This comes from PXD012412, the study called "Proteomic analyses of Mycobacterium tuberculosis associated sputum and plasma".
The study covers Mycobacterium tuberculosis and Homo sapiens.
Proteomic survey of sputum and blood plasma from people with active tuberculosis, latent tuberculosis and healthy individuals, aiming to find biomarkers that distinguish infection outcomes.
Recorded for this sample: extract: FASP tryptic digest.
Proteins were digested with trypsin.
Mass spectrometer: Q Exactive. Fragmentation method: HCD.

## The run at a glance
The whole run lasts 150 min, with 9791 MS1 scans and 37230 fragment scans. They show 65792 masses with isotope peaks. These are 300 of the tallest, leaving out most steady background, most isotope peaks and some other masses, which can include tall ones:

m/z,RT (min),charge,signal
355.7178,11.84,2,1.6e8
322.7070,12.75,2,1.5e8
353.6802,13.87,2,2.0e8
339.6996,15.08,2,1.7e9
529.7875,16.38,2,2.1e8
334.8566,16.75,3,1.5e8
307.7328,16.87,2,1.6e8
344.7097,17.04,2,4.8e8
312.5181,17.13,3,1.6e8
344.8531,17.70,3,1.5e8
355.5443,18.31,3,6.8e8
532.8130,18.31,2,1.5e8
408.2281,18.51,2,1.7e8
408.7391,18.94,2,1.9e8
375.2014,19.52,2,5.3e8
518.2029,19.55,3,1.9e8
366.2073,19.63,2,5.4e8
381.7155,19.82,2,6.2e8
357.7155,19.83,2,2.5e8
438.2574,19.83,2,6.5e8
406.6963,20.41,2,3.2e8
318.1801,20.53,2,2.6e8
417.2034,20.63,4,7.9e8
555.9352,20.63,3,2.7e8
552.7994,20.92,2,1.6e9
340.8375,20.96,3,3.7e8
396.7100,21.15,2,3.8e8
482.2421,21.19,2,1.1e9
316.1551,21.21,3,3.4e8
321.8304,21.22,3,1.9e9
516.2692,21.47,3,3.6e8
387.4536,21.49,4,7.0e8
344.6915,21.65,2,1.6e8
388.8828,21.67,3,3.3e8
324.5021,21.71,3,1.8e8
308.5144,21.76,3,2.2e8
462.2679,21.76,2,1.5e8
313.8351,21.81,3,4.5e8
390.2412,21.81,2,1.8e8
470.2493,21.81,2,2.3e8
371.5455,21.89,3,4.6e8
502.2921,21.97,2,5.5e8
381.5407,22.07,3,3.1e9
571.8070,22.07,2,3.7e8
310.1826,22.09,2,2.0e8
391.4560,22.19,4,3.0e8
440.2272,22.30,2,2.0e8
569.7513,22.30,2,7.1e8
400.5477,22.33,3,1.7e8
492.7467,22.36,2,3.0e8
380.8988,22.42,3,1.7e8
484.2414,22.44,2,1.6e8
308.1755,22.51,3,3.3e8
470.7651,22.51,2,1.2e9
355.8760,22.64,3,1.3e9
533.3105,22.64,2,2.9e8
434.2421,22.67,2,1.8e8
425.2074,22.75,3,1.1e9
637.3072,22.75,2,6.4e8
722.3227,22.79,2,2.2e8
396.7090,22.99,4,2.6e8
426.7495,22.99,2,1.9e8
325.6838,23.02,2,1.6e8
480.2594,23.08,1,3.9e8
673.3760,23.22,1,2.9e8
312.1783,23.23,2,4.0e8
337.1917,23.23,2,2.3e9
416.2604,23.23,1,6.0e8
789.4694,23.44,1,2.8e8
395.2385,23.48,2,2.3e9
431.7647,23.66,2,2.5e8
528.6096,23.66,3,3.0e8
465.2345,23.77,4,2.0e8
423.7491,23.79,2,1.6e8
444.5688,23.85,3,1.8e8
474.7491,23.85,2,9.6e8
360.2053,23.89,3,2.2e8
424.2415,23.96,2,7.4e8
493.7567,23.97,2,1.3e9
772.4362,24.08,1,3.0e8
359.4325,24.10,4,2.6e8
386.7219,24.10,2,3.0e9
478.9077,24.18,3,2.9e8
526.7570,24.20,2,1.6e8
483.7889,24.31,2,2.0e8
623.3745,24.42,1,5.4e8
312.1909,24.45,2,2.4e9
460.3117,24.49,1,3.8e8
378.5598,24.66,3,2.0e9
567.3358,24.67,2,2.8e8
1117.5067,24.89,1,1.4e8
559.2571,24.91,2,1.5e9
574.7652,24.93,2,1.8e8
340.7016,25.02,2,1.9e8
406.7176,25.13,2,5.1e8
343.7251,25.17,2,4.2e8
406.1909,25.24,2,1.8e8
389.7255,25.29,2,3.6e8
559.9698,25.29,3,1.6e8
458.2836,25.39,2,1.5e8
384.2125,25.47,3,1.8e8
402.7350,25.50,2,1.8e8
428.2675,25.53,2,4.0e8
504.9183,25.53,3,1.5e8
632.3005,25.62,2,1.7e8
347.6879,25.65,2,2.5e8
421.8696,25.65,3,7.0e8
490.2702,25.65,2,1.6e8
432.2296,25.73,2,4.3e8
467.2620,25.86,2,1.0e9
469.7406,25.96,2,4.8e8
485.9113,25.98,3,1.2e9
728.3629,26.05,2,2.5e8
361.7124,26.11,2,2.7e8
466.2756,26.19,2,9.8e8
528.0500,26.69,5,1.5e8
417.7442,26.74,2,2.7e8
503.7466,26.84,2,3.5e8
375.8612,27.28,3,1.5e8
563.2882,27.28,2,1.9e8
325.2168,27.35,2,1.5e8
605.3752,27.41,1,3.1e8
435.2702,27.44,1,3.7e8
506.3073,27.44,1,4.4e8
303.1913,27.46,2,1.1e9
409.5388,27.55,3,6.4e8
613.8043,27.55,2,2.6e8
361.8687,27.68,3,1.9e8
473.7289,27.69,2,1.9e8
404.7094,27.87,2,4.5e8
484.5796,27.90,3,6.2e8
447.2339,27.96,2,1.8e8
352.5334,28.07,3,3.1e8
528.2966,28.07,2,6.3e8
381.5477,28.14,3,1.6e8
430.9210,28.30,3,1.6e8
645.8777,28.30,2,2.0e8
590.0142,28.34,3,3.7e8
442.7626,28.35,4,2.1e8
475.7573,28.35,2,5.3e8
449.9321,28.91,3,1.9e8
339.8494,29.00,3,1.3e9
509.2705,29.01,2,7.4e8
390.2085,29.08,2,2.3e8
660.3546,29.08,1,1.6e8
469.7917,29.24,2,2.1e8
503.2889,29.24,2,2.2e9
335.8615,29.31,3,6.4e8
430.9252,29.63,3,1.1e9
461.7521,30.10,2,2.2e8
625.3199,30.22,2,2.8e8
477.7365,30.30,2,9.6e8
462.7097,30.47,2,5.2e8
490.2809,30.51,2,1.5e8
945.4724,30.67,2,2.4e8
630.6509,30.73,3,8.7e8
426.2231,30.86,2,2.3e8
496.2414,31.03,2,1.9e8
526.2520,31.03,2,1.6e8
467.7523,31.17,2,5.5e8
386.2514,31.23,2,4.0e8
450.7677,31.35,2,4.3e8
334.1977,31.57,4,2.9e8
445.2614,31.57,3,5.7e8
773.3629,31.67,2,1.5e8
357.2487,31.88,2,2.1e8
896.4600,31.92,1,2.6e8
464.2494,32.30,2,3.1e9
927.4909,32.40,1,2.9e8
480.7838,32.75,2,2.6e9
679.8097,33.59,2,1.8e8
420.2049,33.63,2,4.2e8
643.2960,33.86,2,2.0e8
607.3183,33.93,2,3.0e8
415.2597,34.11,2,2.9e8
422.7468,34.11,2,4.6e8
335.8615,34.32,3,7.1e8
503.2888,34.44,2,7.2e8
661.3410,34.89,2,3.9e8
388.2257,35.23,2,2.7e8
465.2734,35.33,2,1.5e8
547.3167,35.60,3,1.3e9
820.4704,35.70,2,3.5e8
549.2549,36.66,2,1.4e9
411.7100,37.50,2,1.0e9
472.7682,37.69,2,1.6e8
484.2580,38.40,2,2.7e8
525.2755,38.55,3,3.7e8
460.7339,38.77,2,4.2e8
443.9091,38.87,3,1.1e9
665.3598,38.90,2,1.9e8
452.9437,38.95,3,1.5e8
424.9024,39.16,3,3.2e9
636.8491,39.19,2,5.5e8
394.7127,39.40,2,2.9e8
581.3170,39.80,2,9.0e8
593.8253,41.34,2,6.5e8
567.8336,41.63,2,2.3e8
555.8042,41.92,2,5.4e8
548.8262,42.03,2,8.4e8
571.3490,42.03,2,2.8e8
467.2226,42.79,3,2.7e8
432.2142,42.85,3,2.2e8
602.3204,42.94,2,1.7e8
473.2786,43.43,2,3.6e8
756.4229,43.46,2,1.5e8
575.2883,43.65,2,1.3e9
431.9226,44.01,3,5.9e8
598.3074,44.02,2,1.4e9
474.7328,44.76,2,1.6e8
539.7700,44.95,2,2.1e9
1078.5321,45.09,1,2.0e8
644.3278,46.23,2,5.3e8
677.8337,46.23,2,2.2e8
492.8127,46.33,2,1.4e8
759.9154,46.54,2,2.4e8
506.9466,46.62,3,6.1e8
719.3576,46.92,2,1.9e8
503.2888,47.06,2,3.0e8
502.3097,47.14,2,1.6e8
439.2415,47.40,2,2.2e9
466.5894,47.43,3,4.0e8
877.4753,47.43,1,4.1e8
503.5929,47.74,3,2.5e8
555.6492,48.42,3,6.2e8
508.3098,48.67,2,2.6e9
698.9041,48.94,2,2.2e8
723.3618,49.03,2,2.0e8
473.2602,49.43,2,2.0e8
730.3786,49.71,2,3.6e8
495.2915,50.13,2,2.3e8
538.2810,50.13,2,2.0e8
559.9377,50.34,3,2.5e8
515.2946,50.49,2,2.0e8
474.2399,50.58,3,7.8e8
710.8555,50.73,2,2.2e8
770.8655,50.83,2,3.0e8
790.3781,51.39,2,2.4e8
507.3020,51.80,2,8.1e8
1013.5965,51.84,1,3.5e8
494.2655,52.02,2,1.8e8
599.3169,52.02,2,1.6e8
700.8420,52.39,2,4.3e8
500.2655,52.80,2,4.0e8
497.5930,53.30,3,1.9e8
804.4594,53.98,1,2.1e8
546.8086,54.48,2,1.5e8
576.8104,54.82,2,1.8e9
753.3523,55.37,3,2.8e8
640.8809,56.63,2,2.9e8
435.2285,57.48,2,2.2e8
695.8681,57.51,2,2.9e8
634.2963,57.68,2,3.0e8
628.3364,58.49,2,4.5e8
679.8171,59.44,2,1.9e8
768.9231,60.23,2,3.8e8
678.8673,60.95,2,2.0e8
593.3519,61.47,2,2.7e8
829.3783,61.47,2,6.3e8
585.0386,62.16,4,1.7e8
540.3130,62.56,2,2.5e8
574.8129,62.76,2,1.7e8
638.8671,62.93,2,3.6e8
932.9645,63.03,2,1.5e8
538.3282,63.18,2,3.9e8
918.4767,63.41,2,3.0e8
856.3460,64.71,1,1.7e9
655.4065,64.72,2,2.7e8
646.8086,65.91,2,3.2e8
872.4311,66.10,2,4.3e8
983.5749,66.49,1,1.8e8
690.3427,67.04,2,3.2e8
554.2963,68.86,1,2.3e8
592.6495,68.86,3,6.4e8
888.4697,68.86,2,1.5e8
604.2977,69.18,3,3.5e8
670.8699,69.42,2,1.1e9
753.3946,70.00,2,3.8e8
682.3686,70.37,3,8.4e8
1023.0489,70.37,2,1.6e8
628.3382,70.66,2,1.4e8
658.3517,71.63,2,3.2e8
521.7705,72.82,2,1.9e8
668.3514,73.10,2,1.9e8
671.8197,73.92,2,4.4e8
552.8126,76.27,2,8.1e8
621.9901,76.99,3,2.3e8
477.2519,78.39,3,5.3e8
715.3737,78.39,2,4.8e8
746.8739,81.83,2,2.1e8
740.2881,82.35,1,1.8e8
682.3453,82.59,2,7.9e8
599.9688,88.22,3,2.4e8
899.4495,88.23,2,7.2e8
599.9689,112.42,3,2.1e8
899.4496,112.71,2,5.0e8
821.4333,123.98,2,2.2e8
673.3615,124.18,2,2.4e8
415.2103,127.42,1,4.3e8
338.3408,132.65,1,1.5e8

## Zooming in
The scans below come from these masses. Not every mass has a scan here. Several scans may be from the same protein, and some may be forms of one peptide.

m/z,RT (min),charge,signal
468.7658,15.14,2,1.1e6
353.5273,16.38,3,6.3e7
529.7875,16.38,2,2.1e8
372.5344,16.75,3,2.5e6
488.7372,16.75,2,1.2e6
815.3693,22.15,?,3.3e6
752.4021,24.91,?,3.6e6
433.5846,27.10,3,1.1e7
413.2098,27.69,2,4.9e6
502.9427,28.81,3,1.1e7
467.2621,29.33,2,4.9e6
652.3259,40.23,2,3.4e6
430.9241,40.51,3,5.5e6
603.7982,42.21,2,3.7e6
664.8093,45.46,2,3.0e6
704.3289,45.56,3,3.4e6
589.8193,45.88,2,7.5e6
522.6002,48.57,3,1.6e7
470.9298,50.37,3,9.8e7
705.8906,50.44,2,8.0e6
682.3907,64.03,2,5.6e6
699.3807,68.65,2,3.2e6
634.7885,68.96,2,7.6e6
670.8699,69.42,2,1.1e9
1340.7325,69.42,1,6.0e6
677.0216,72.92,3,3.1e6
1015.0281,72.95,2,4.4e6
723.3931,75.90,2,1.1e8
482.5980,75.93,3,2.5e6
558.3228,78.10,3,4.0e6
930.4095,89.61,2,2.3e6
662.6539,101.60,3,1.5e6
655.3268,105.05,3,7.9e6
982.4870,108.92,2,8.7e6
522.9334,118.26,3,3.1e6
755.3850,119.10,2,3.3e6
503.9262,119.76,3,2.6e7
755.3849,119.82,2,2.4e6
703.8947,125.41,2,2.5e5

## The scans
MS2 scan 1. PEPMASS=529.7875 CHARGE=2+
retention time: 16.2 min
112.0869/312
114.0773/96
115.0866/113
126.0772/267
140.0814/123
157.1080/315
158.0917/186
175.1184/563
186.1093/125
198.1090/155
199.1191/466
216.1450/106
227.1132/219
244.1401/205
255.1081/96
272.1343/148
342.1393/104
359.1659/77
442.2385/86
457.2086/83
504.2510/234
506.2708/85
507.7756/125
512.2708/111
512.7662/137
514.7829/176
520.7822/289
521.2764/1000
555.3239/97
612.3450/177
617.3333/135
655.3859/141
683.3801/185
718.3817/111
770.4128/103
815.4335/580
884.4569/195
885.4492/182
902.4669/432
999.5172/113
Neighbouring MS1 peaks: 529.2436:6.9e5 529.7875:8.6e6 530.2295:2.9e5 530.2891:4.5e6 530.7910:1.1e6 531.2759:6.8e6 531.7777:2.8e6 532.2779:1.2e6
First choice: RSPTLGASNR
Confidence: 0.99
Close rivals: nothing close
Source protein: Myeloperoxidase (MPO, P05164)
Marked peaks: 521.2764: p-NH3++ | 815.4335: y8 | 175.1184: y1 | 902.4669: y9 | 157.1080: y1-H2O | 112.0869: Imm-R-NH3 | 520.7822: p-H2O++ | 504.2510: y5 | 227.1132: b2-NH3 | 244.1401: b2 | 884.4569: b9 | 158.0917: y1-NH3 | 683.3801: b7 | 612.3450: b6 | 272.1343: y2-NH3 | 655.3859: a7 | 617.3333: y6 | 718.3817: y7 | 216.1450: a2 | 770.4128: b8 | 555.3239: b5 | 442.2385: b4 | 359.1659: y3-NH3

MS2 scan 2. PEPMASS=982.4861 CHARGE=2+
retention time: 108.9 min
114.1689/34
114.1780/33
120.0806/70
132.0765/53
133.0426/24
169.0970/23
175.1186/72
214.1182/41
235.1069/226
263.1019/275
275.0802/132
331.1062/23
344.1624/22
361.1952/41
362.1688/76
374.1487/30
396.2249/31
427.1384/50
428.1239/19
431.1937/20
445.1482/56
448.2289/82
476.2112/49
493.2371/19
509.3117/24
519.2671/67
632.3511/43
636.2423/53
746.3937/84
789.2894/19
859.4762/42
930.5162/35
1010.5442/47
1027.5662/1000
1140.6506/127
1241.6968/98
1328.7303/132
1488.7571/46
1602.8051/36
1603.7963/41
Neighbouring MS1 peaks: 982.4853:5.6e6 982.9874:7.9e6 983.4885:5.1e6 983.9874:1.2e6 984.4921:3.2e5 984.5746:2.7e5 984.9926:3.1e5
First choice: DFVNC(cam)STLPALNLASWR
Confidence: 0.99
Close rivals: nothing close
Source protein: Myeloperoxidase (MPO, P05164)
Marked peaks: 1027.5662: y9 | 263.1019: b2 | 235.1069: a2 | 275.0802: int. NC(cam) | 1328.7303: y12 | 1140.6506: y10 | 1241.6968: y11 | 746.3937: y6 | 448.2289: y3 | 362.1688: b3 | 175.1186: y1 | 120.0806: Imm-F | 519.2671: y4 | 636.2423: b5 | 476.2112: b4 | 1010.5442: y9-NH3 | 1488.7571: y13 | 632.3511: y5 | 859.4762: y7 | 1603.7963: y14 iso1 | 361.1952: y2 | 214.1182: int. VN | 1602.8051: y14 | 930.5162: y8 | 396.2249: int. PALN | 374.1487: int. VNC(cam) | 133.0426: Imm-C(cam) | 169.0970: int. PA | 344.1624: b3-H2O

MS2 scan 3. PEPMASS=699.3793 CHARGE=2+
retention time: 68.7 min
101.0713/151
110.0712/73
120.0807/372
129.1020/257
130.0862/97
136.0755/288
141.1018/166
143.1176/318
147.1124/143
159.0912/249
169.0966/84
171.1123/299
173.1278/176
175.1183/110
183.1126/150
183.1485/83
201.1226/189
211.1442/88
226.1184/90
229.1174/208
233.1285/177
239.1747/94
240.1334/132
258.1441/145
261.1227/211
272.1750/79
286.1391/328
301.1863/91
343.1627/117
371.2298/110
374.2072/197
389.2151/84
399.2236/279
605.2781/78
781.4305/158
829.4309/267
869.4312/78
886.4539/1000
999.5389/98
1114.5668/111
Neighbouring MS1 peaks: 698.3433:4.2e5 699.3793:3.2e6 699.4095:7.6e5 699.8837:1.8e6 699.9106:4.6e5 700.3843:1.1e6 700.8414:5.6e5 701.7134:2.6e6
First choice: IGLDLPALNM(cam)QR
Confidence: 0.70
Close rivals: other, probability 0.30
Source protein: Myeloperoxidase (MPO, P05164), if the peptide is right
Marked peaks: 886.4539: y7 | 286.1391: int. GLD | 143.1176: a2 | 171.1123: b2 | 399.2236: b4 | 101.0713: Imm-Q | 1114.5668: y9 | 371.2298: a4 | 175.1183: y1 | 999.5389: y8 | 605.2781: y4 | 869.4312: y7-NH3

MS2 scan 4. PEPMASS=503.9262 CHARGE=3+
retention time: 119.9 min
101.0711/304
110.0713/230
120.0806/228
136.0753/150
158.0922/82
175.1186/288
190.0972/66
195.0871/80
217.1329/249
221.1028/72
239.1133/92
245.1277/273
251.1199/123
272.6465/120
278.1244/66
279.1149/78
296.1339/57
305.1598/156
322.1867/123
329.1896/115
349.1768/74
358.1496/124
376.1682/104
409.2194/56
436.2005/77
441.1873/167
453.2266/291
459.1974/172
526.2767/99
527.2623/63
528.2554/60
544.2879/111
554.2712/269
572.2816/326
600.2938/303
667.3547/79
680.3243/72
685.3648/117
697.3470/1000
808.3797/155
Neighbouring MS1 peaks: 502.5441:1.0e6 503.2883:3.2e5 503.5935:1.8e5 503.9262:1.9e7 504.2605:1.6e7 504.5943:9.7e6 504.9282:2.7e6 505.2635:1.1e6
First choice: YGHTLIQPFMFR
Confidence: 0.99
Close rivals: nothing close
Source protein: Myeloperoxidase (MPO, P05164)
Marked peaks: 697.3470: y5 | 572.2816: b5 | 101.0711: Imm-Q | 600.2938: y4 | 453.2266: y3 | 175.1186: y1 | 245.1277: int. PF | 554.2712: b5-H2O | 217.1329: int. PF-CO | 110.0713: Imm-H | 120.0806: Imm-F | 459.1974: b4 | 441.1873: b4-H2O | 305.1598: y2-NH3 | 808.3797: y6-NH3 | 136.0753: Imm-Y | 358.1496: b3 | 251.1199: int. FM-CO | 322.1867: y2 | 685.3648: b6 | 544.2879: a5 | 376.1682: int. PFM | 239.1133: int. HT | 158.0922: y1-NH3 | 195.0871: int. GH | 667.3547: b6-H2O | 279.1149: int. FM | 436.2005: y3-NH3 | 349.1768: y5++ | 221.1028: int. HT-H2O | 680.3243: y5-NH3 | 278.1244: int. GHT-H2O | 296.1339: int. GHT | 409.2194: int. GHTL

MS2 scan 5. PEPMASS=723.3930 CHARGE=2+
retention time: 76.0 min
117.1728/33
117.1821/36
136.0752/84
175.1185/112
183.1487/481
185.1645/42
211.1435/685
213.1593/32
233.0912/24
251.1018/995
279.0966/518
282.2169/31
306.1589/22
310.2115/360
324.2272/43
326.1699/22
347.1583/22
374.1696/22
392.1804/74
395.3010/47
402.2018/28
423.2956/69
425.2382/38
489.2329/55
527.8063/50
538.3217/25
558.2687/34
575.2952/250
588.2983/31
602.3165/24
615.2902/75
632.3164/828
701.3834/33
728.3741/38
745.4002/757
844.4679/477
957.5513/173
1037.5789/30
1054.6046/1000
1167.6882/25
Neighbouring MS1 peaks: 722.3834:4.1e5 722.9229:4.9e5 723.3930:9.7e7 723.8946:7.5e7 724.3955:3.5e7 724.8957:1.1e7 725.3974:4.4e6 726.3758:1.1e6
First choice: DYLPLVLGPTAMR
Confidence: 0.99
Close rivals: nothing close
Source protein: Myeloperoxidase (MPO, P05164)
Marked peaks: 1054.6046: y10 | 251.1018: a2 | 632.3164: y6 | 745.4002: y7 | 211.1435: int. LP | 279.0966: b2 | 183.1487: int. LP-CO | 844.4679: y8 | 310.2115: int. PLV | 575.2952: y5 | 957.5513: y9 | 175.1185: y1 | 136.0752: Imm-Y | 615.2902: y6-NH3 | 392.1804: b3 | 423.2956: int. LPLV | 489.2329: b4 | 527.8063: y10++ | 324.2272: int. LPL | 185.1645: int. LV-CO | 728.3741: y7-NH3 | 558.2687: y5-NH3 | 701.3834: b6 | 213.1593: int. LV | 1037.5789: y10-NH3 | 1167.6882: y11 | 602.3165: b5 | 306.1589: y2 | 374.1696: b3-H2O

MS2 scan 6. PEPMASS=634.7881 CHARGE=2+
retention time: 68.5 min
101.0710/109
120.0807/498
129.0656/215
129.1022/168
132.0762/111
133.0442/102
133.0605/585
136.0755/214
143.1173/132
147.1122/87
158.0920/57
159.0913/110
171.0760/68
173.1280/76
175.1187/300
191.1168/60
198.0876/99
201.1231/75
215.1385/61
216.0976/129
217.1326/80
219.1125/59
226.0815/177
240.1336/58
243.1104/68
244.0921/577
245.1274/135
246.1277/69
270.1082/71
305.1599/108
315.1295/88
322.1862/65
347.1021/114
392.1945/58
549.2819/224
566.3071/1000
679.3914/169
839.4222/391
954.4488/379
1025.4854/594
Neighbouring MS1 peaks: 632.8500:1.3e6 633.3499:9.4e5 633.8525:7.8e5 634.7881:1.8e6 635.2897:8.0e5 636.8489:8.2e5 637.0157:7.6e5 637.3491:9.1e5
First choice: N(deam)QADC(cam)IPFFR
Confidence: 0.90
Close rivals: NQ(deam)ADC(cam)IPFFR, probability 0.10
Same sequence; the site is what is uncertain.
Source protein: Myeloperoxidase (MPO, P05164)
Marked peaks for the leading candidate: 566.3071: y4 | 1025.4854: y8 | 244.0921: b2 | 120.0807: Imm-F | 839.4222: y6 | 954.4488: y7 | 175.1187: y1 | 549.2819: y4-NH3 | 226.0815: b2-H2O | 679.3914: y5 | 245.1274: int. PF | 216.0976: a2 | 347.1021: int. ADC(cam) | 101.0710: Imm-Q | 305.1599: y2-NH3 | 133.0442: Imm-C(cam) | 315.1295: b3 | 217.1326: int. PF-CO | 322.1862: y2 | 392.1945: int. PFF | 158.0920: y1-NH3

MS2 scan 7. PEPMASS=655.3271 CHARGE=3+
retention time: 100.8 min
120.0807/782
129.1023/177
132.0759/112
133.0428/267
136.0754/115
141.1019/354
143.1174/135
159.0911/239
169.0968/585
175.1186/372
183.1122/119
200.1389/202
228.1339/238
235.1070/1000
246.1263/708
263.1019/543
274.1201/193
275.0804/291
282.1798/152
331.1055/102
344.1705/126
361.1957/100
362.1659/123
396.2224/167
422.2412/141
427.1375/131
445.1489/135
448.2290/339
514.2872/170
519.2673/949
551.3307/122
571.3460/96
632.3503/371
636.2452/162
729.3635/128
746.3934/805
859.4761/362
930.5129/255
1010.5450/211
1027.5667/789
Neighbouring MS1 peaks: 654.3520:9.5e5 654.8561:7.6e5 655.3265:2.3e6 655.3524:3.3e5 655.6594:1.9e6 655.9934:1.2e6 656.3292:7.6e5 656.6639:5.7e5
Same neutral mass as scan 2, in a different charge state, but 8 min earlier. Recurring here: scan 2's y2, y3, y4, y5, y6, y7, y8 and y9.
First choice: DFVNC(cam)STLPALNLASWR
Confidence: 0.99
Close rivals: nothing close
Source protein: Myeloperoxidase (MPO, P05164)
Marked peaks: 235.1070: a2 | 519.2673: y4 | 746.3934: y6 | 1027.5667: y9 | 120.0807: Imm-F | 169.0968: int. PA | 263.1019: b2 | 175.1186: y1 | 632.3503: y5 | 859.4761: y7 | 141.1019: int. PA-CO | 448.2290: y3 | 275.0804: int. NC(cam) | 133.0428: Imm-C(cam) | 930.5129: y8 | 159.0911: Imm-W | 228.1339: int. LN | 1010.5450: y9-NH3 | 200.1389: int. LN-CO | 274.1201: int. SW | 514.2872: y9++ | 396.2224: int. PALN | 636.2452: b5 | 282.1798: int. LPA | 729.3635: y6-NH3 | 344.1705: y2-NH3 | 361.1957: y2

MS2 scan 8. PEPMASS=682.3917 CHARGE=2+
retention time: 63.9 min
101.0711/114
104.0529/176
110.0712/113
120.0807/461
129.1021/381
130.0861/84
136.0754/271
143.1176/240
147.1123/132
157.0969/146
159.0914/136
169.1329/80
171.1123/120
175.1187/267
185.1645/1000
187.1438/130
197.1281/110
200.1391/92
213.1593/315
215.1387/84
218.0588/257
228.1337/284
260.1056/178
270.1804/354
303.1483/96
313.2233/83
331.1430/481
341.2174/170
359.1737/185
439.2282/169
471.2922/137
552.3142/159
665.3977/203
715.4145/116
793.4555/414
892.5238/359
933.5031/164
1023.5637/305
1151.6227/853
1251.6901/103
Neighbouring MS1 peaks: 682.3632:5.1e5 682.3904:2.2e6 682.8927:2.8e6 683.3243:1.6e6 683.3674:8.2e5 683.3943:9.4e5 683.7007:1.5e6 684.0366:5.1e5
First choice: IVGAMVQIITYR
Confidence: 0.99
Close rivals: nothing close
Source protein: Myeloperoxidase (MPO, P05164)
Marked peaks: 185.1645: a2 | 1151.6227: y10 | 793.4555: y6 | 129.1021: int. VG-CO | 892.5238: y7 | 270.1804: b3 | 213.1593: b2 | 1023.5637: y8 | 228.1337: int. VQ | 136.0754: Imm-Y | 175.1187: y1 | 665.3977: y5 | 359.1737: int. MVQ | 260.1056: int. GAM | 104.0529: Imm-M | 341.2174: b4 | 439.2282: y3 | 552.3142: y4 | 157.0969: int. VG | 187.1438: int. IT-CO | 101.0711: Imm-Q | 197.1281: int. IT-H2O | 200.1391: int. VQ-CO | 215.1387: int. IT | 313.2233: a4

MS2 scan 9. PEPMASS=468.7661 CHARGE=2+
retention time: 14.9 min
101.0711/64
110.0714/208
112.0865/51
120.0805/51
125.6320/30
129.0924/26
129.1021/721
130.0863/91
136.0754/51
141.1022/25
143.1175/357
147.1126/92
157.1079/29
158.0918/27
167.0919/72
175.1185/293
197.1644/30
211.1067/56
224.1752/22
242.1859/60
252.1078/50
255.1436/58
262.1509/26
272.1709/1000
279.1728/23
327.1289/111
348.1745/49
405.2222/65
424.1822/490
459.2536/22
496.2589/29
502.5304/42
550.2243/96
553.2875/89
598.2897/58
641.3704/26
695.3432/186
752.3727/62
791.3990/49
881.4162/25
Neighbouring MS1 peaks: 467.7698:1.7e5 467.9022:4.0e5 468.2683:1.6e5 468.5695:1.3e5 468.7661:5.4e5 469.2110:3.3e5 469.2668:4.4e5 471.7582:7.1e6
First choice: KIPPNDPR
Confidence: 0.98
Close rivals: nothing close
Source protein: Myeloperoxidase (MPO, P05164) (or a close relative)
Marked peaks: 272.1709: y2 | 424.1822: int. PPND | 175.1185: y1 | 695.3432: y6 | 327.1289: int. PND | 242.1859: b2 | 255.1436: y2-NH3 | 598.2897: y5 | 112.0865: Imm-R-NH3 | 791.3990: y7-NH3 | 348.1745: y6++ | 157.1079: y1-H2O | 158.0918: y1-NH3 | 224.1752: b2-H2O

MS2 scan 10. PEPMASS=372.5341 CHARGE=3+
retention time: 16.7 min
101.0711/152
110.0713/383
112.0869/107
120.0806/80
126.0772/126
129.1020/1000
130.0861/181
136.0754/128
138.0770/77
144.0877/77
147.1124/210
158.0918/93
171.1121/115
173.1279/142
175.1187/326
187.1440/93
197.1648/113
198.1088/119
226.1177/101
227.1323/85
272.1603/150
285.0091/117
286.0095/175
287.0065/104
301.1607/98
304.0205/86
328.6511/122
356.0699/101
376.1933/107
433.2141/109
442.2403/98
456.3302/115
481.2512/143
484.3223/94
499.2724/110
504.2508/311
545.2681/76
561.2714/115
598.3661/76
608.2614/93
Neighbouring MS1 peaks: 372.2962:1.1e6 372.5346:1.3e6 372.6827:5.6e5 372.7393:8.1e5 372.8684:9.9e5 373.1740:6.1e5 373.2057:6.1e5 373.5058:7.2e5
First choice: (cam)-RSPTLGASNR
Confidence: 0.35
Close rivals: other, probability 0.65
Source protein: Myeloperoxidase (MPO, P05164), if the peptide is right
Marked peaks: 175.1187: y1 | 504.2508: y5 | 481.2512: b4-H2O | 112.0869: Imm-R-NH3 | 376.1933: y3 | 301.1607: b2 | 158.0918: y1-NH3

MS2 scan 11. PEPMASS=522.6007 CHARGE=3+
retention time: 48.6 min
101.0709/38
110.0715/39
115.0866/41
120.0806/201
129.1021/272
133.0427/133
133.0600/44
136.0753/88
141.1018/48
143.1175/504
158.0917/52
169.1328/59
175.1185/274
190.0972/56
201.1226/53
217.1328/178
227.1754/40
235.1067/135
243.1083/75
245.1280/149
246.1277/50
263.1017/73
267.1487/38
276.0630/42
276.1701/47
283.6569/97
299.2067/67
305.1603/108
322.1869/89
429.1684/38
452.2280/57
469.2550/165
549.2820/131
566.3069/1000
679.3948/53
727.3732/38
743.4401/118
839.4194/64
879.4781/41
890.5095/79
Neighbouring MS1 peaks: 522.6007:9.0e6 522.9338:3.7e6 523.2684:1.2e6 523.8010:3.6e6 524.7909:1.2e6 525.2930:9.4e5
Compared with scan 6, the neutral mass is about 297.22 Da heavier. Recurring here: scan 6's y1, y2, y4, y5 and y6.
First choice: (cam)-IKNQADC(cam)IPFFR
Confidence: 0.55
Close rivals: IK(cam)NQADC(cam)IPFFR, probability 0.20; other, probability 0.25
Same sequence; the site is what is uncertain.
Source protein: Myeloperoxidase (MPO, P05164), if the peptide is right
Marked peaks for the leading candidate: 566.3069: y4 | 143.1175: a1 | 175.1185: y1 | 120.0806: Imm-F | 217.1328: int. PF-CO | 469.2550: y3 | 245.1280: int. PF | 133.0427: Imm-C(cam) | 305.1603: y2-NH3 | 283.6569: y4++ | 322.1869: y2 | 243.1083: int. NQ | 299.2067: b2 | 839.4194: y6 | 452.2280: y3-NH3 | 679.3948: y5 | 158.0917: y1-NH3 | 141.1018: b2-H2O++ | 276.0630: int. DC(cam) | 727.3732: b6 | 101.0709: Imm-Q | 429.1684: int. NQAD

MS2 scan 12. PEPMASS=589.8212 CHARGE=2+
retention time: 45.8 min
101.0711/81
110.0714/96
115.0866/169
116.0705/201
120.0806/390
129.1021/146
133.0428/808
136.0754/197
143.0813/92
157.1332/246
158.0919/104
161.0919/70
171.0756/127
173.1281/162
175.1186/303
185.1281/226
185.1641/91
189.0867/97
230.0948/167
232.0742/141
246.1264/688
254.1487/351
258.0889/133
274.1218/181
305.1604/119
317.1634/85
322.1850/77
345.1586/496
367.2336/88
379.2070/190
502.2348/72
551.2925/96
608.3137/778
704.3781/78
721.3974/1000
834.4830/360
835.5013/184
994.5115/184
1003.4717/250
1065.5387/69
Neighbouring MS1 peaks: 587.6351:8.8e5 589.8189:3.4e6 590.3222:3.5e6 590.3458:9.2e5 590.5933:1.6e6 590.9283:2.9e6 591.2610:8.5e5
First choice: LAC(cam)IIGTQFR
Confidence: 0.99
Close rivals: nothing close
Source protein: Myeloperoxidase (MPO, P05164)
Marked peaks: 721.3974: y6 | 133.0428: Imm-C(cam) | 608.3137: y5 | 246.1264: int. C(cam)I-CO | 345.1586: b3 | 120.0806: Imm-F | 834.4830: y7 | 175.1186: y1 | 157.1332: a2 | 185.1281: b2 | 994.5115: y8 | 274.1218: int. C(cam)I | 232.0742: int. AC(cam) | 305.1604: y2-NH3 | 158.0919: y1-NH3 | 551.2925: y4 | 317.1634: a3 | 101.0711: Imm-Q | 704.3781: y6-NH3 | 322.1850: y2 | 1065.5387: y9

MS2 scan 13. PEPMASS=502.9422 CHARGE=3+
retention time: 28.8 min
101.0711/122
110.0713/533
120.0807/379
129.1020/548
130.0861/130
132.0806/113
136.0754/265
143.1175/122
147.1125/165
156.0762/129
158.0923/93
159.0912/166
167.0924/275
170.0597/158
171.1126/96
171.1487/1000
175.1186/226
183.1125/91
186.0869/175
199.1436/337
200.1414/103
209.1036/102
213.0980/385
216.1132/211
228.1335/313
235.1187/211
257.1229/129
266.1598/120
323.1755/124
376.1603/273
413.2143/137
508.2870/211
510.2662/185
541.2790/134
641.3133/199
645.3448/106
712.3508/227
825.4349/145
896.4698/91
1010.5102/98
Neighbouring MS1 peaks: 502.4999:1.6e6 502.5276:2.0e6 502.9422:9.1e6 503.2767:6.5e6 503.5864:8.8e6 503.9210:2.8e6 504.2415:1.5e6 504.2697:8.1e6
First choice: VVAGVANALAHKYH(cam)
Confidence: 0.70
Close rivals: other, probability 0.30
Source protein: Hemoglobin subunit beta (HBB, P68871) (or a close relative), if the peptide is right
Marked peaks: 171.1487: a2 | 110.0713: Imm-H | 213.0980: y1 | 199.1436: b2 | 228.1335: int. VAG | 376.1603: y2 | 136.0754: Imm-Y | 712.3508: y5 | 641.3133: y4 | 186.0869: int. AN | 825.4349: y6 | 541.2790: y9++ | 257.1229: int. ANA | 143.1175: int. VA-CO | 266.1598: int. HK | 209.1036: int. AH | 1010.5102: y8 | 171.1126: int. VA | 158.0923: int. AN-CO | 896.4698: y7

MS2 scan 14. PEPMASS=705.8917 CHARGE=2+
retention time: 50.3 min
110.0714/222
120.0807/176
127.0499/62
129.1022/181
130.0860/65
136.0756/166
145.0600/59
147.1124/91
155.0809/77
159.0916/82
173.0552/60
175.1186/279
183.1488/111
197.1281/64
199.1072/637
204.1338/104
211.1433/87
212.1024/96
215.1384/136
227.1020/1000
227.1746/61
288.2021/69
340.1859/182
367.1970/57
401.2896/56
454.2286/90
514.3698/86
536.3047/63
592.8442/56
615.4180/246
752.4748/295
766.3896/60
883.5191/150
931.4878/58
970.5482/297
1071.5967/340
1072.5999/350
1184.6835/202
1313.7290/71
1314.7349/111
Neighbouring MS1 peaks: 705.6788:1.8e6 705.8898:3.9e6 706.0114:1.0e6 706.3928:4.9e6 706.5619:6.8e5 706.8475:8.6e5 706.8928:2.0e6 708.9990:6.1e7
First choice: PELTSMHTLLLR
Confidence: 0.99
Close rivals: nothing close
Source protein: Myeloperoxidase (MPO, P05164)
Marked peaks: 227.1020: b2 | 199.1072: a2 | 1072.5999: y9 iso1 | 1071.5967: y9 | 970.5482: y8 | 752.4748: y6 | 175.1186: y1 | 615.4180: y5 | 110.0714: Imm-H | 1184.6835: y10 | 340.1859: b3 | 883.5191: y7 | 215.1384: int. LT | 1314.7349: y11 iso1 | 514.3698: y4 | 1313.7290: y11 | 288.2021: y2 | 197.1281: int. LT-H2O | 536.3047: y9++ | 227.1746: int. LL | 592.8442: y10++ | 401.2896: y3

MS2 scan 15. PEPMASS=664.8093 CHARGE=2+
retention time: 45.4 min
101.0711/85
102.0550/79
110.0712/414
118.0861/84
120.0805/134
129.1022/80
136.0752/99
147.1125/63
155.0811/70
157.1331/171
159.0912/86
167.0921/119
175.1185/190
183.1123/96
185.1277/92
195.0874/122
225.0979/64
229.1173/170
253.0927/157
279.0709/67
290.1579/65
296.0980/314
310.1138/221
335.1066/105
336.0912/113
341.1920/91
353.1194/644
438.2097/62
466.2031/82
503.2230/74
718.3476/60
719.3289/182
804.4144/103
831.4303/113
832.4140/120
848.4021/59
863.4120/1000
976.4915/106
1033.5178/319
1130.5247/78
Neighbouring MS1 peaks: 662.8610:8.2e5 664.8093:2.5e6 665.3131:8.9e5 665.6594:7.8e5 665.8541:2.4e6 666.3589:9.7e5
First choice: (carb)-DHGLPGYNAWR
Confidence: 0.30
Close rivals: other, probability 0.70
Source protein: Myeloperoxidase (MPO, P05164) (or a close relative), if the peptide is right
Marked peaks: 863.4120: y7 | 353.1194: b3 | 110.0712: Imm-H | 1033.5178: y9 | 296.0980: b2 | 175.1185: y1 | 195.0874: int. HG | 167.0921: int. HG-CO | 976.4915: y8 | 335.1066: b3-H2O | 136.0752: Imm-Y | 159.0912: Imm-W | 466.2031: b4 | 503.2230: int. PGYNA | 155.0811: int. PG | 438.2097: a4

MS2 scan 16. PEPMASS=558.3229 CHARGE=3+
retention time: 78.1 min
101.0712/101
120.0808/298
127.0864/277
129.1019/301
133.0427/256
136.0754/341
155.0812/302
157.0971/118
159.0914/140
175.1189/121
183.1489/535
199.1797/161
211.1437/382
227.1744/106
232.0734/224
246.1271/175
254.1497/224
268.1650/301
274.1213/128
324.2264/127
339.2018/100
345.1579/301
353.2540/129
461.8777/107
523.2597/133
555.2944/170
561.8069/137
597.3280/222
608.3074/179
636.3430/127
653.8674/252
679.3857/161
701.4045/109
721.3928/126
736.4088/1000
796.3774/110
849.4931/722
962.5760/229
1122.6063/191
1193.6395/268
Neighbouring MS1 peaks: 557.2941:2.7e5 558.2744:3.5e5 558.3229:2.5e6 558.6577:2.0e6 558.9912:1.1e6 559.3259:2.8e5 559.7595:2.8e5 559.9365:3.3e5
First choice: VGPLLAC(cam)IIGTQFRK
Confidence: 0.99
Close rivals: nothing close
Source protein: Myeloperoxidase (MPO, P05164)
Marked peaks: 736.4088: y6 | 849.4931: y7 | 183.1489: int. PL-CO | 211.1437: int. PL | 155.0812: int. GP | 129.1019: a2 | 268.1650: int. GPL | 345.1579: int. LAC(cam) | 120.0808: Imm-F | 127.0864: int. GP-CO | 1193.6395: y10 | 133.0427: Imm-C(cam) | 653.8674: y11++ | 962.5760: y8 | 254.1497: b3 | 232.0734: int. AC(cam) | 597.3280: y10++ | 1122.6063: y9 | 246.1271: int. C(cam)I-CO | 555.2944: int. PLLAC(cam) | 199.1797: int. LL-CO | 679.3857: y5 | 561.8069: y9++ | 274.1213: int. C(cam)I | 324.2264: int. PLL | 157.0971: b2 | 701.4045: y12-H2O++ | 227.1744: int. LL | 101.0712: Imm-Q

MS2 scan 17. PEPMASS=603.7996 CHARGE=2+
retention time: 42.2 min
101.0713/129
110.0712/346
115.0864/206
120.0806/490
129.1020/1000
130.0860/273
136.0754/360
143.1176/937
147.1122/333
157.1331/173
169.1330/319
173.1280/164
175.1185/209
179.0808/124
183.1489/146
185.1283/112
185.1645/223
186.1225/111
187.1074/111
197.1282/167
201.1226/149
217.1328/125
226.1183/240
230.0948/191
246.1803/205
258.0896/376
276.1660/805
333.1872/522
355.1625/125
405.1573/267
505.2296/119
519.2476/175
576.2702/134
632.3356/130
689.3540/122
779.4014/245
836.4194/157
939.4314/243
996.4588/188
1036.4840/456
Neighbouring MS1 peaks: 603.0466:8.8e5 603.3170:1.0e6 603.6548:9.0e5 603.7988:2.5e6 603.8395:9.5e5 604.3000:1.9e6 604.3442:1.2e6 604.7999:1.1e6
First choice: (cam)-IPC(cam)FLAGDTR
Confidence: 0.70
Close rivals: other, probability 0.30
Source protein: Myeloperoxidase (MPO, P05164) (or a close relative), if the peptide is right
Marked peaks: 143.1176: a1 | 276.1660: y2 | 120.0806: Imm-F | 1036.4840: y9 | 405.1573: int. PC(cam)F | 779.4014: y7 | 939.4314: y8 | 175.1185: y1 | 519.2476: y5 | 632.3356: y6

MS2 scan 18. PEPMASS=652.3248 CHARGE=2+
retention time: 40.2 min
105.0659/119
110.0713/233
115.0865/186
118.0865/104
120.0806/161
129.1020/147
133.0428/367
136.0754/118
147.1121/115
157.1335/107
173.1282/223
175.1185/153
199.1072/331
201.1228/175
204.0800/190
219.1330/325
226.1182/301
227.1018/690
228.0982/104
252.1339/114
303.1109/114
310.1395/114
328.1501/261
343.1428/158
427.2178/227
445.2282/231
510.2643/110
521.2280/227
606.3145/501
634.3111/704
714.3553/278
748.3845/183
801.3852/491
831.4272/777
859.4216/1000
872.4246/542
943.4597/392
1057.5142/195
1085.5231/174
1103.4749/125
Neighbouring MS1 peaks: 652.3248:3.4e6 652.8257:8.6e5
First choice: RFC(cam)GLPQPETV
Confidence: 0.99
Close rivals: nothing close
Source protein: Myeloperoxidase (MPO, P05164)
Marked peaks: 859.4216: b7 | 831.4272: a7 | 634.3111: b5 | 606.3145: a5 | 133.0428: Imm-C(cam) | 219.1330: y2 | 328.1501: int. PET | 445.2282: y4 | 427.2178: y4-H2O | 521.2280: b4 | 201.1228: y2-H2O | 1085.5231: b9 | 120.0806: Imm-F | 310.1395: int. PET-H2O | 118.0865: y1

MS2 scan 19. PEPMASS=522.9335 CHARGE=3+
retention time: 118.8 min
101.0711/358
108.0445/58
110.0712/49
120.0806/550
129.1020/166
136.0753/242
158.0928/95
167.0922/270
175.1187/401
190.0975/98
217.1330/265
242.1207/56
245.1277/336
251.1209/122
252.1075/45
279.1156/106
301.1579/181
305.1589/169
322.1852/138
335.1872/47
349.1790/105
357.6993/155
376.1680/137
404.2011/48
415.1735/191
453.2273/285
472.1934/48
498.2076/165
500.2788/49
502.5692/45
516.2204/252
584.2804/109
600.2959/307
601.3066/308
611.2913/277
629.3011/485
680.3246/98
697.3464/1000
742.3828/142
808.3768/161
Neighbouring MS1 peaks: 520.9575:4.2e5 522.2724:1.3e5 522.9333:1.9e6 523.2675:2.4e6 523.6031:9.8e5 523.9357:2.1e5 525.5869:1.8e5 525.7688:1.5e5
Relative to scan 4, the neutral mass is about 57.02 Da heavier. Shared peaks include that scan's y1, y2, y3, y4, y5 and y5++. Shifted by that mass: that scan's b3 to 415.1735, b4 to 516.2204, b5 to 629.3011, b6 to 742.3828.
First choice: (cam)-YGHTLIQPFMFR
Confidence: 0.60
Close rivals: YGH(cam)TLIQPFMFR, probability 0.15; other, probability 0.25
Same sequence; the site is what is uncertain.
Source protein: Myeloperoxidase (MPO, P05164), if the peptide is right
Marked peaks for the leading candidate: 697.3464: y5 | 120.0806: Imm-F | 629.3011: b5 | 175.1187: y1 | 101.0711: Imm-Q | 245.1277: int. PF | 601.3066: a5 | 600.2959: y4 | 453.2273: y3 | 611.2913: b5-H2O | 217.1330: int. PF-CO | 516.2204: b4 | 136.0753: Imm-Y | 415.1735: b3 | 305.1589: y2-NH3 | 498.2076: b4-H2O | 808.3768: y6-NH3 | 742.3828: b6 | 322.1852: y2 | 376.1680: int. PFM | 251.1209: int. FM-CO | 279.1156: int. FM | 349.1790: y5++ | 680.3246: y5-NH3 | 158.0928: y1-NH3 | 110.0712: Imm-H

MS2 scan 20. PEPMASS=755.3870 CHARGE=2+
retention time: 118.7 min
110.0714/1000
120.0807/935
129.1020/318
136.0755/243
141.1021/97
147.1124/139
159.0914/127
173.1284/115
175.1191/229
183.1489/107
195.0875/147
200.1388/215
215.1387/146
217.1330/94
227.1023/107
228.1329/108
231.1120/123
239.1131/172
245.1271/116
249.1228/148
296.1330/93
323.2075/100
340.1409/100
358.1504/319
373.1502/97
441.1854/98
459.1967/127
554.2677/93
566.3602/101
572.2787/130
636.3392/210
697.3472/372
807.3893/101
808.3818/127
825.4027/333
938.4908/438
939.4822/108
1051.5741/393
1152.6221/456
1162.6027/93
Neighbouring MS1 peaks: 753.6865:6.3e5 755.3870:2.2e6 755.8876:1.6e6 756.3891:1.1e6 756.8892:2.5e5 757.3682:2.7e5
Same neutral mass as scan 4, in a different charge state. The peaks in common include that scan's b3, b4, b5, y1 and y5.
First choice: YGHTLIQPFMFR
Confidence: 0.99
Close rivals: nothing close
Source protein: Myeloperoxidase (MPO, P05164)
Marked peaks: 110.0714: Imm-H | 120.0807: Imm-F | 1152.6221: y9 | 938.4908: y7 | 1051.5741: y8 | 697.3472: y5 | 825.4027: y6 | 358.1504: b3 | 136.0755: Imm-Y | 175.1191: y1 | 636.3392: y10-H2O++ | 239.1131: int. HT | 195.0875: int. GH | 215.1387: int. TL | 572.2787: b5 | 808.3818: y6-NH3 | 459.1967: b4 | 245.1271: int. PF | 340.1409: b3-H2O | 441.1854: b4-H2O | 217.1330: int. PF-CO | 554.2677: b5-H2O | 296.1330: int. GHT

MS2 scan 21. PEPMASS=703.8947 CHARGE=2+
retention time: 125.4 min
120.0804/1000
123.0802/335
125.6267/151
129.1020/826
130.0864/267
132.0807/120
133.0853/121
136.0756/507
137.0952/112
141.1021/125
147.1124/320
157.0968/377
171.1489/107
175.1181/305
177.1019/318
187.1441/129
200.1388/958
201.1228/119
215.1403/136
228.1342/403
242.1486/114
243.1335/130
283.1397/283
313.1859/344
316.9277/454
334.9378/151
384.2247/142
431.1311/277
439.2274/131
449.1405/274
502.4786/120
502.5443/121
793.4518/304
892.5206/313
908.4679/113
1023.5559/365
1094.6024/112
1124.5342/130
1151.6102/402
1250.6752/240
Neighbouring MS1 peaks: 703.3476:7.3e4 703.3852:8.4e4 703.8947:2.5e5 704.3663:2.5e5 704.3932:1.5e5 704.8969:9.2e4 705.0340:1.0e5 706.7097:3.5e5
Compared with scan 8, the neutral mass is about 43.01 Da heavier. Recurring here: scan 8's y1, y3, y6, y7, y8 and y10. Shifted by that mass: that scan's b3 to 313.1859, b4 to 384.2247.
First choice: (carb)-IVGAMVQIITYR
Confidence: 0.90
Close rivals: nothing close
Source protein: Myeloperoxidase (MPO, P05164)
Marked peaks: 129.1020: a1 | 136.0756: Imm-Y | 228.1342: int. VGA | 1151.6102: y10 | 157.0968: b1 | 1023.5559: y8 | 313.1859: b3 | 892.5206: y7 | 175.1181: y1 | 793.4518: y6 | 1250.6752: y11 | 384.2247: b4 | 439.2274: y3 | 1094.6024: y9

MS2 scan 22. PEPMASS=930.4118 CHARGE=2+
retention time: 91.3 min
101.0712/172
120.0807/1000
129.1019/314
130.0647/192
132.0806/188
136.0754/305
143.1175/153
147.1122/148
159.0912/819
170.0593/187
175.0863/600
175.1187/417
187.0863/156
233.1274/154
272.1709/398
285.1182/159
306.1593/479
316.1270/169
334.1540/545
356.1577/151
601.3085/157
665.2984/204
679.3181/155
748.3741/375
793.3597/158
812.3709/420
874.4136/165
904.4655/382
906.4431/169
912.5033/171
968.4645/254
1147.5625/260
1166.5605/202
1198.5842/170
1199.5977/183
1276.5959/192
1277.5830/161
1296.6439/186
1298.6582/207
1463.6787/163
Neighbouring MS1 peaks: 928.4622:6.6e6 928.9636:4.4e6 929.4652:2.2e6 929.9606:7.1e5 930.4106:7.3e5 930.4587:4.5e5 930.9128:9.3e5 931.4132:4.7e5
First choice: FWWENEGVFSM(ox)QQR
Confidence: 0.90
Close rivals: nothing close
Source protein: Myeloperoxidase (MPO, P05164)
Marked peaks: 120.0807: Imm-F | 159.0912: Imm-W | 334.1540: b2 | 306.1593: a2 | 812.3709: y6 | 175.1187: y1 | 904.4655: y8-CH4SO | 748.3741: y6-CH4SO | 968.4645: y8 | 665.2984: y5 | 1276.5959: y11-CH4SO | 101.0712: Imm-Q | 601.3085: y5-CH4SO

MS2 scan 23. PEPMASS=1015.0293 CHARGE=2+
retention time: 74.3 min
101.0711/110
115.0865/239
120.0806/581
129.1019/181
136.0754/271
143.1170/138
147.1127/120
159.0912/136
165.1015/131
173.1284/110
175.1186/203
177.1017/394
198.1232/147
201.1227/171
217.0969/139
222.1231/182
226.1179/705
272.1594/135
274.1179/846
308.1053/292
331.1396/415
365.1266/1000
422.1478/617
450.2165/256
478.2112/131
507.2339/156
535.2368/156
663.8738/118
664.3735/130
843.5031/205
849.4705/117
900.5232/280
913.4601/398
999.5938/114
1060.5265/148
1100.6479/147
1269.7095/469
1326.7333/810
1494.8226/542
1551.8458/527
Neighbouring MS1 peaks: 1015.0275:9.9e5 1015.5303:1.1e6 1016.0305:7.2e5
First choice: not identified

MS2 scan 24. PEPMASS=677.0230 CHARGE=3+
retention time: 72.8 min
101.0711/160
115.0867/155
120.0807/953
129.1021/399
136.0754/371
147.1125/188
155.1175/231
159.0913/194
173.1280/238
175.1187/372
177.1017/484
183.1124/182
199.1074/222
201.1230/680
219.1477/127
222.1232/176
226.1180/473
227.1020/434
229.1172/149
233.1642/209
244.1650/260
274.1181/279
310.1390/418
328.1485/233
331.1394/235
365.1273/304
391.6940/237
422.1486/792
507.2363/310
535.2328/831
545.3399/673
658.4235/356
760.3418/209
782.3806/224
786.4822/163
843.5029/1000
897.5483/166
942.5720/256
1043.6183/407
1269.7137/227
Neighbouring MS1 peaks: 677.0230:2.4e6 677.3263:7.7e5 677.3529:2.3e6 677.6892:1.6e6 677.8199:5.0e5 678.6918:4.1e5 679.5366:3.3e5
First choice: (cam)-FC(cam)GLPQPETVGQLGTVLR
Confidence: 0.90
Close rivals: nothing close
Source protein: Myeloperoxidase (MPO, P05164)
Marked peaks: 843.5029: y8 | 120.0807: Imm-F | 535.2328: b4 | 422.1486: b3 | 201.1230: int. TV | 545.3399: y5 | 177.1017: a1 | 226.1180: int. PQ | 227.1020: int. PE | 310.1390: int. PET-H2O | 1043.6183: y10 | 175.1187: y1 | 658.4235: y6 | 507.2363: a4 | 365.1273: b2 | 942.5720: y9 | 173.1280: int. TV-CO | 328.1485: int. PET | 1269.7137: y12 | 199.1074: int. PE-CO | 760.3418: b6 | 183.1124: int. TV-H2O | 786.4822: y7 | 101.0711: Imm-Q

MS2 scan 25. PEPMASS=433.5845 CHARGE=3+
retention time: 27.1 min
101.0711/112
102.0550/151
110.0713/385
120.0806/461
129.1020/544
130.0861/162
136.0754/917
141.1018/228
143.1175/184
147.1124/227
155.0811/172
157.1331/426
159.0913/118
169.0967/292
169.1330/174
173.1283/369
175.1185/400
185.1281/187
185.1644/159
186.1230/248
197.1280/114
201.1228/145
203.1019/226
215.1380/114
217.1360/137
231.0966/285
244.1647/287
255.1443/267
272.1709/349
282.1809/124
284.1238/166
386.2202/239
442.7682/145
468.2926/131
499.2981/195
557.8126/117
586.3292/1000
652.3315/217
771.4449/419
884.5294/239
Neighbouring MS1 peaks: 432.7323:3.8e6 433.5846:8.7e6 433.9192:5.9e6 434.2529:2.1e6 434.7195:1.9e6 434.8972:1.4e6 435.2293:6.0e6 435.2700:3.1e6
First choice: LATELK(cam)SLNPR
Confidence: 0.90
Close rivals: nothing close
Source protein: Myeloperoxidase (MPO, P05164)
Marked peaks: 586.3292: y5 | 157.1331: a2 | 771.4449: y6 | 175.1185: y1 | 272.1709: y2 | 255.1443: y2-NH3 | 884.5294: y7 | 499.2981: y4 | 185.1281: b2 | 102.0550: Imm-E | 442.7682: y7++ | 557.8126: y9++

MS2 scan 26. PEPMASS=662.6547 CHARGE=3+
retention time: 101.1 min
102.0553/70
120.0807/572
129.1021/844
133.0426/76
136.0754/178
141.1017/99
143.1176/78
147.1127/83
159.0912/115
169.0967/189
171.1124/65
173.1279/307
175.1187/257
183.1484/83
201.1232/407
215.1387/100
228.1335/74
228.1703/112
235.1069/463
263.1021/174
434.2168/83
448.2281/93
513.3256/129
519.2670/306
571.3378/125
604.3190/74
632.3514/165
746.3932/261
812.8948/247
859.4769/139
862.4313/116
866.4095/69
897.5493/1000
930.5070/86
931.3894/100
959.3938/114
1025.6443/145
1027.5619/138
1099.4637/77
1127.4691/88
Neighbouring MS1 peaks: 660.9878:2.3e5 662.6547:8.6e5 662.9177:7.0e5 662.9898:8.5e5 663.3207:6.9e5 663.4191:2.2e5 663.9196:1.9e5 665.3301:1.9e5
First choice: no reliable match

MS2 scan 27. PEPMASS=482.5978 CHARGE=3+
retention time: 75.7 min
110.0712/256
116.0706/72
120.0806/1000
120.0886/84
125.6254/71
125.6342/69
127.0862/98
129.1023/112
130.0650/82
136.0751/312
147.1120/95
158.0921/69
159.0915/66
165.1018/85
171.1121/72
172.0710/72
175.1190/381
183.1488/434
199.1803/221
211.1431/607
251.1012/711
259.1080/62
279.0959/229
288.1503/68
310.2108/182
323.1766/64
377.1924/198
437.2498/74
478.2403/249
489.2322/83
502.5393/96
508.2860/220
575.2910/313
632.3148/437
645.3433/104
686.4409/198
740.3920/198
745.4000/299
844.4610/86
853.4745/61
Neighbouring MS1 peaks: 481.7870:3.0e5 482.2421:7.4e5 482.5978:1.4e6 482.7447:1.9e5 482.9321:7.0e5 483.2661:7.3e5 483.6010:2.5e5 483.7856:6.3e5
Same neutral mass as scan 5, in a different charge state and at about the same time. The peaks in common include that scan's b2, b4, y1, y5, y6, y7 and y8.
First choice: DYLPLVLGPTAMR
Confidence: 0.99
Close rivals: nothing close
Source protein: Myeloperoxidase (MPO, P05164)
Marked peaks: 251.1012: a2 | 211.1431: int. LP | 632.3148: y6 | 183.1488: int. LP-CO | 175.1190: y1 | 575.2910: y5 | 136.0751: Imm-Y | 745.4000: y7 | 478.2403: y4 | 279.0959: b2 | 377.1924: y3 | 310.2108: int. PLV | 844.4610: y8 | 489.2322: b4 | 171.1121: int. LG | 158.0921: y1-NH3 | 288.1503: y5++ | 853.4745: b8-H2O

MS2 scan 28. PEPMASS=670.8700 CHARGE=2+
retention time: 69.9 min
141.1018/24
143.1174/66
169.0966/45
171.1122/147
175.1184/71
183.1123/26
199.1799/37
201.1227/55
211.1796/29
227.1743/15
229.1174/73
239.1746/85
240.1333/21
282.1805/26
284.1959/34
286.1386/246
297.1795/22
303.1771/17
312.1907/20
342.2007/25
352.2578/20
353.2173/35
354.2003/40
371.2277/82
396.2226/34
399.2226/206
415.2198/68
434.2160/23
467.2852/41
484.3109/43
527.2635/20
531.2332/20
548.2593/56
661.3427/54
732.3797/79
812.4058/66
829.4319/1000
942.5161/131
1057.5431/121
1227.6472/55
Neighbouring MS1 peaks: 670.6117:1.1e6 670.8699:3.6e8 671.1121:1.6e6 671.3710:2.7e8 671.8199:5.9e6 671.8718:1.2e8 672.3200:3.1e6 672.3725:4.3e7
First choice: IGLDLPALNMQR
Confidence: 0.99
Close rivals: nothing close
Source protein: Myeloperoxidase (MPO, P05164)
Marked peaks: 829.4319: y7 | 286.1386: int. GLD | 399.2226: b4 | 171.1122: b2 | 942.5161: y8 | 1057.5431: y9 | 371.2277: a4 | 732.3797: y6 | 229.1174: int. LD | 175.1184: y1 | 415.2198: y7++ | 812.4058: y7-NH3 | 143.1174: a2 | 548.2593: y4 | 1227.6472: y11 | 201.1227: int. LD-CO | 661.3427: y5 | 169.0966: int. PA | 396.2226: int. PALN | 284.1959: b3 | 282.1805: int. LPA | 342.2007: int. LDL | 141.1018: int. PA-CO | 434.2160: y3 | 531.2332: y4-NH3 | 527.2635: int. PALNM | 303.1771: y2

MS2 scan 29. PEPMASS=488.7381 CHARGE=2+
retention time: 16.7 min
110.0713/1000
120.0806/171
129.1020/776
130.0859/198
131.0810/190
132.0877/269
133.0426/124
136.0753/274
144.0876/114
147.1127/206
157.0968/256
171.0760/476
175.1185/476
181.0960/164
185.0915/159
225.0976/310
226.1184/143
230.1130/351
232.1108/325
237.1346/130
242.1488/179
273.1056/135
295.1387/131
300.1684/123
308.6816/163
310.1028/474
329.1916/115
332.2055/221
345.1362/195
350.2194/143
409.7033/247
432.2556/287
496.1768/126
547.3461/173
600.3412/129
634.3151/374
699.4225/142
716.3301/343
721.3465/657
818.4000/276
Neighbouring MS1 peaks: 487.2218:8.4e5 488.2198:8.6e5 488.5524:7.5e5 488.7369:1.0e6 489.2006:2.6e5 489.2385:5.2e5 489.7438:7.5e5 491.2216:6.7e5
First choice: GTPSSDAVSR
Confidence: 0.99
Close rivals: nothing close
Source protein: Coronin-1A (CORO1A, P31146)
Marked peaks: 721.3465: y7 | 175.1185: y1 | 634.3151: y6 | 432.2556: y4 | 818.4000: y8 | 409.7033: y8++ | 131.0810: a2

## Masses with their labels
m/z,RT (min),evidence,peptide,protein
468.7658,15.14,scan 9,KIPPNDPR,MPO (or a close relative)
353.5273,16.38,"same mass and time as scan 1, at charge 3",RSPTLGASNR,MPO
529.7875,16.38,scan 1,RSPTLGASNR,MPO
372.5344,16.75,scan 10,(cam)-RSPTLGASNR (only a guess),"MPO, if the peptide is right"
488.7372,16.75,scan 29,GTPSSDAVSR,CORO1A
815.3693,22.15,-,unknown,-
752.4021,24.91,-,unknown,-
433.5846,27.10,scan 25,LATELK(cam)SLNPR,MPO
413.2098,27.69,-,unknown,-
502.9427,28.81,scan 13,VVAGVANALAHKYH(cam) (uncertain),"HBB (or a close relative), if the peptide is right"
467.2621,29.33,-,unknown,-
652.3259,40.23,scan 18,RFC(cam)GLPQPETV,MPO
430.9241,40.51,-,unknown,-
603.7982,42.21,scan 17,(cam)-IPC(cam)FLAGDTR (uncertain),"MPO (or a close relative), if the peptide is right"
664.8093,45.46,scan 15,(carb)-DHGLPGYNAWR (only a guess),"MPO (or a close relative), if the peptide is right"
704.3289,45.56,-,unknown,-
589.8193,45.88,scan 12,LAC(cam)IIGTQFR,MPO
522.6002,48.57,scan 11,(cam)-IKNQADC(cam)IPFFR (uncertain),"MPO, if the peptide is right"
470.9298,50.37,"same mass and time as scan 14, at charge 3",PELTSMHTLLLR,MPO
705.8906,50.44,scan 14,PELTSMHTLLLR,MPO
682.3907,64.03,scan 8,IVGAMVQIITYR,MPO
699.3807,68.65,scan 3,IGLDLPALNM(cam)QR (uncertain),"MPO, if the peptide is right"
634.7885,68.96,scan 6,N(deam)QADC(cam)IPFFR (site uncertain),MPO
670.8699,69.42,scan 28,IGLDLPALNMQR,MPO
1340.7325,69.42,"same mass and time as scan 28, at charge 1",IGLDLPALNMQR,MPO
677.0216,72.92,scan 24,(cam)-FC(cam)GLPQPETVGQLGTVLR,MPO
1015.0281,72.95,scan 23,unknown,-
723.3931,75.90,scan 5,DYLPLVLGPTAMR,MPO
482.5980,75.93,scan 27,DYLPLVLGPTAMR,MPO
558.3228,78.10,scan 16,VGPLLAC(cam)IIGTQFRK,MPO
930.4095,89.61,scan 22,FWWENEGVFSM(ox)QQR,MPO
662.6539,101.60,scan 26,unknown,-
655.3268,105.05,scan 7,DFVNC(cam)STLPALNLASWR,MPO
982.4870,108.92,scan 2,DFVNC(cam)STLPALNLASWR,MPO
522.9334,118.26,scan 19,(cam)-YGHTLIQPFMFR (uncertain),"MPO, if the peptide is right"
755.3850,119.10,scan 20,YGHTLIQPFMFR,MPO
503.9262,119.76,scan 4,YGHTLIQPFMFR,MPO
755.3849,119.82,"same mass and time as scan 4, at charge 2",YGHTLIQPFMFR,MPO
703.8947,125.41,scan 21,(carb)-IVGAMVQIITYR,MPO

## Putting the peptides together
- Scans 1, 2, 4, 5, 6, 7, 8, 9, 12, 14, 16, 18, 20, 21, 22, 24, 25, 27 and 28: 15 peptides of Myeloperoxidase (MPO, P05164). These scans cover residues 184-193, 295-302, 305-314, 410-421, 426-436, 449-473, 500-511, 579-590, 604-622, 657-671, 678-691 and 726-742 of its 745 residues. 1 of the peptides could also come from a close relative. Scans 3, 10, 11, 15, 17 and 19 may belong here too.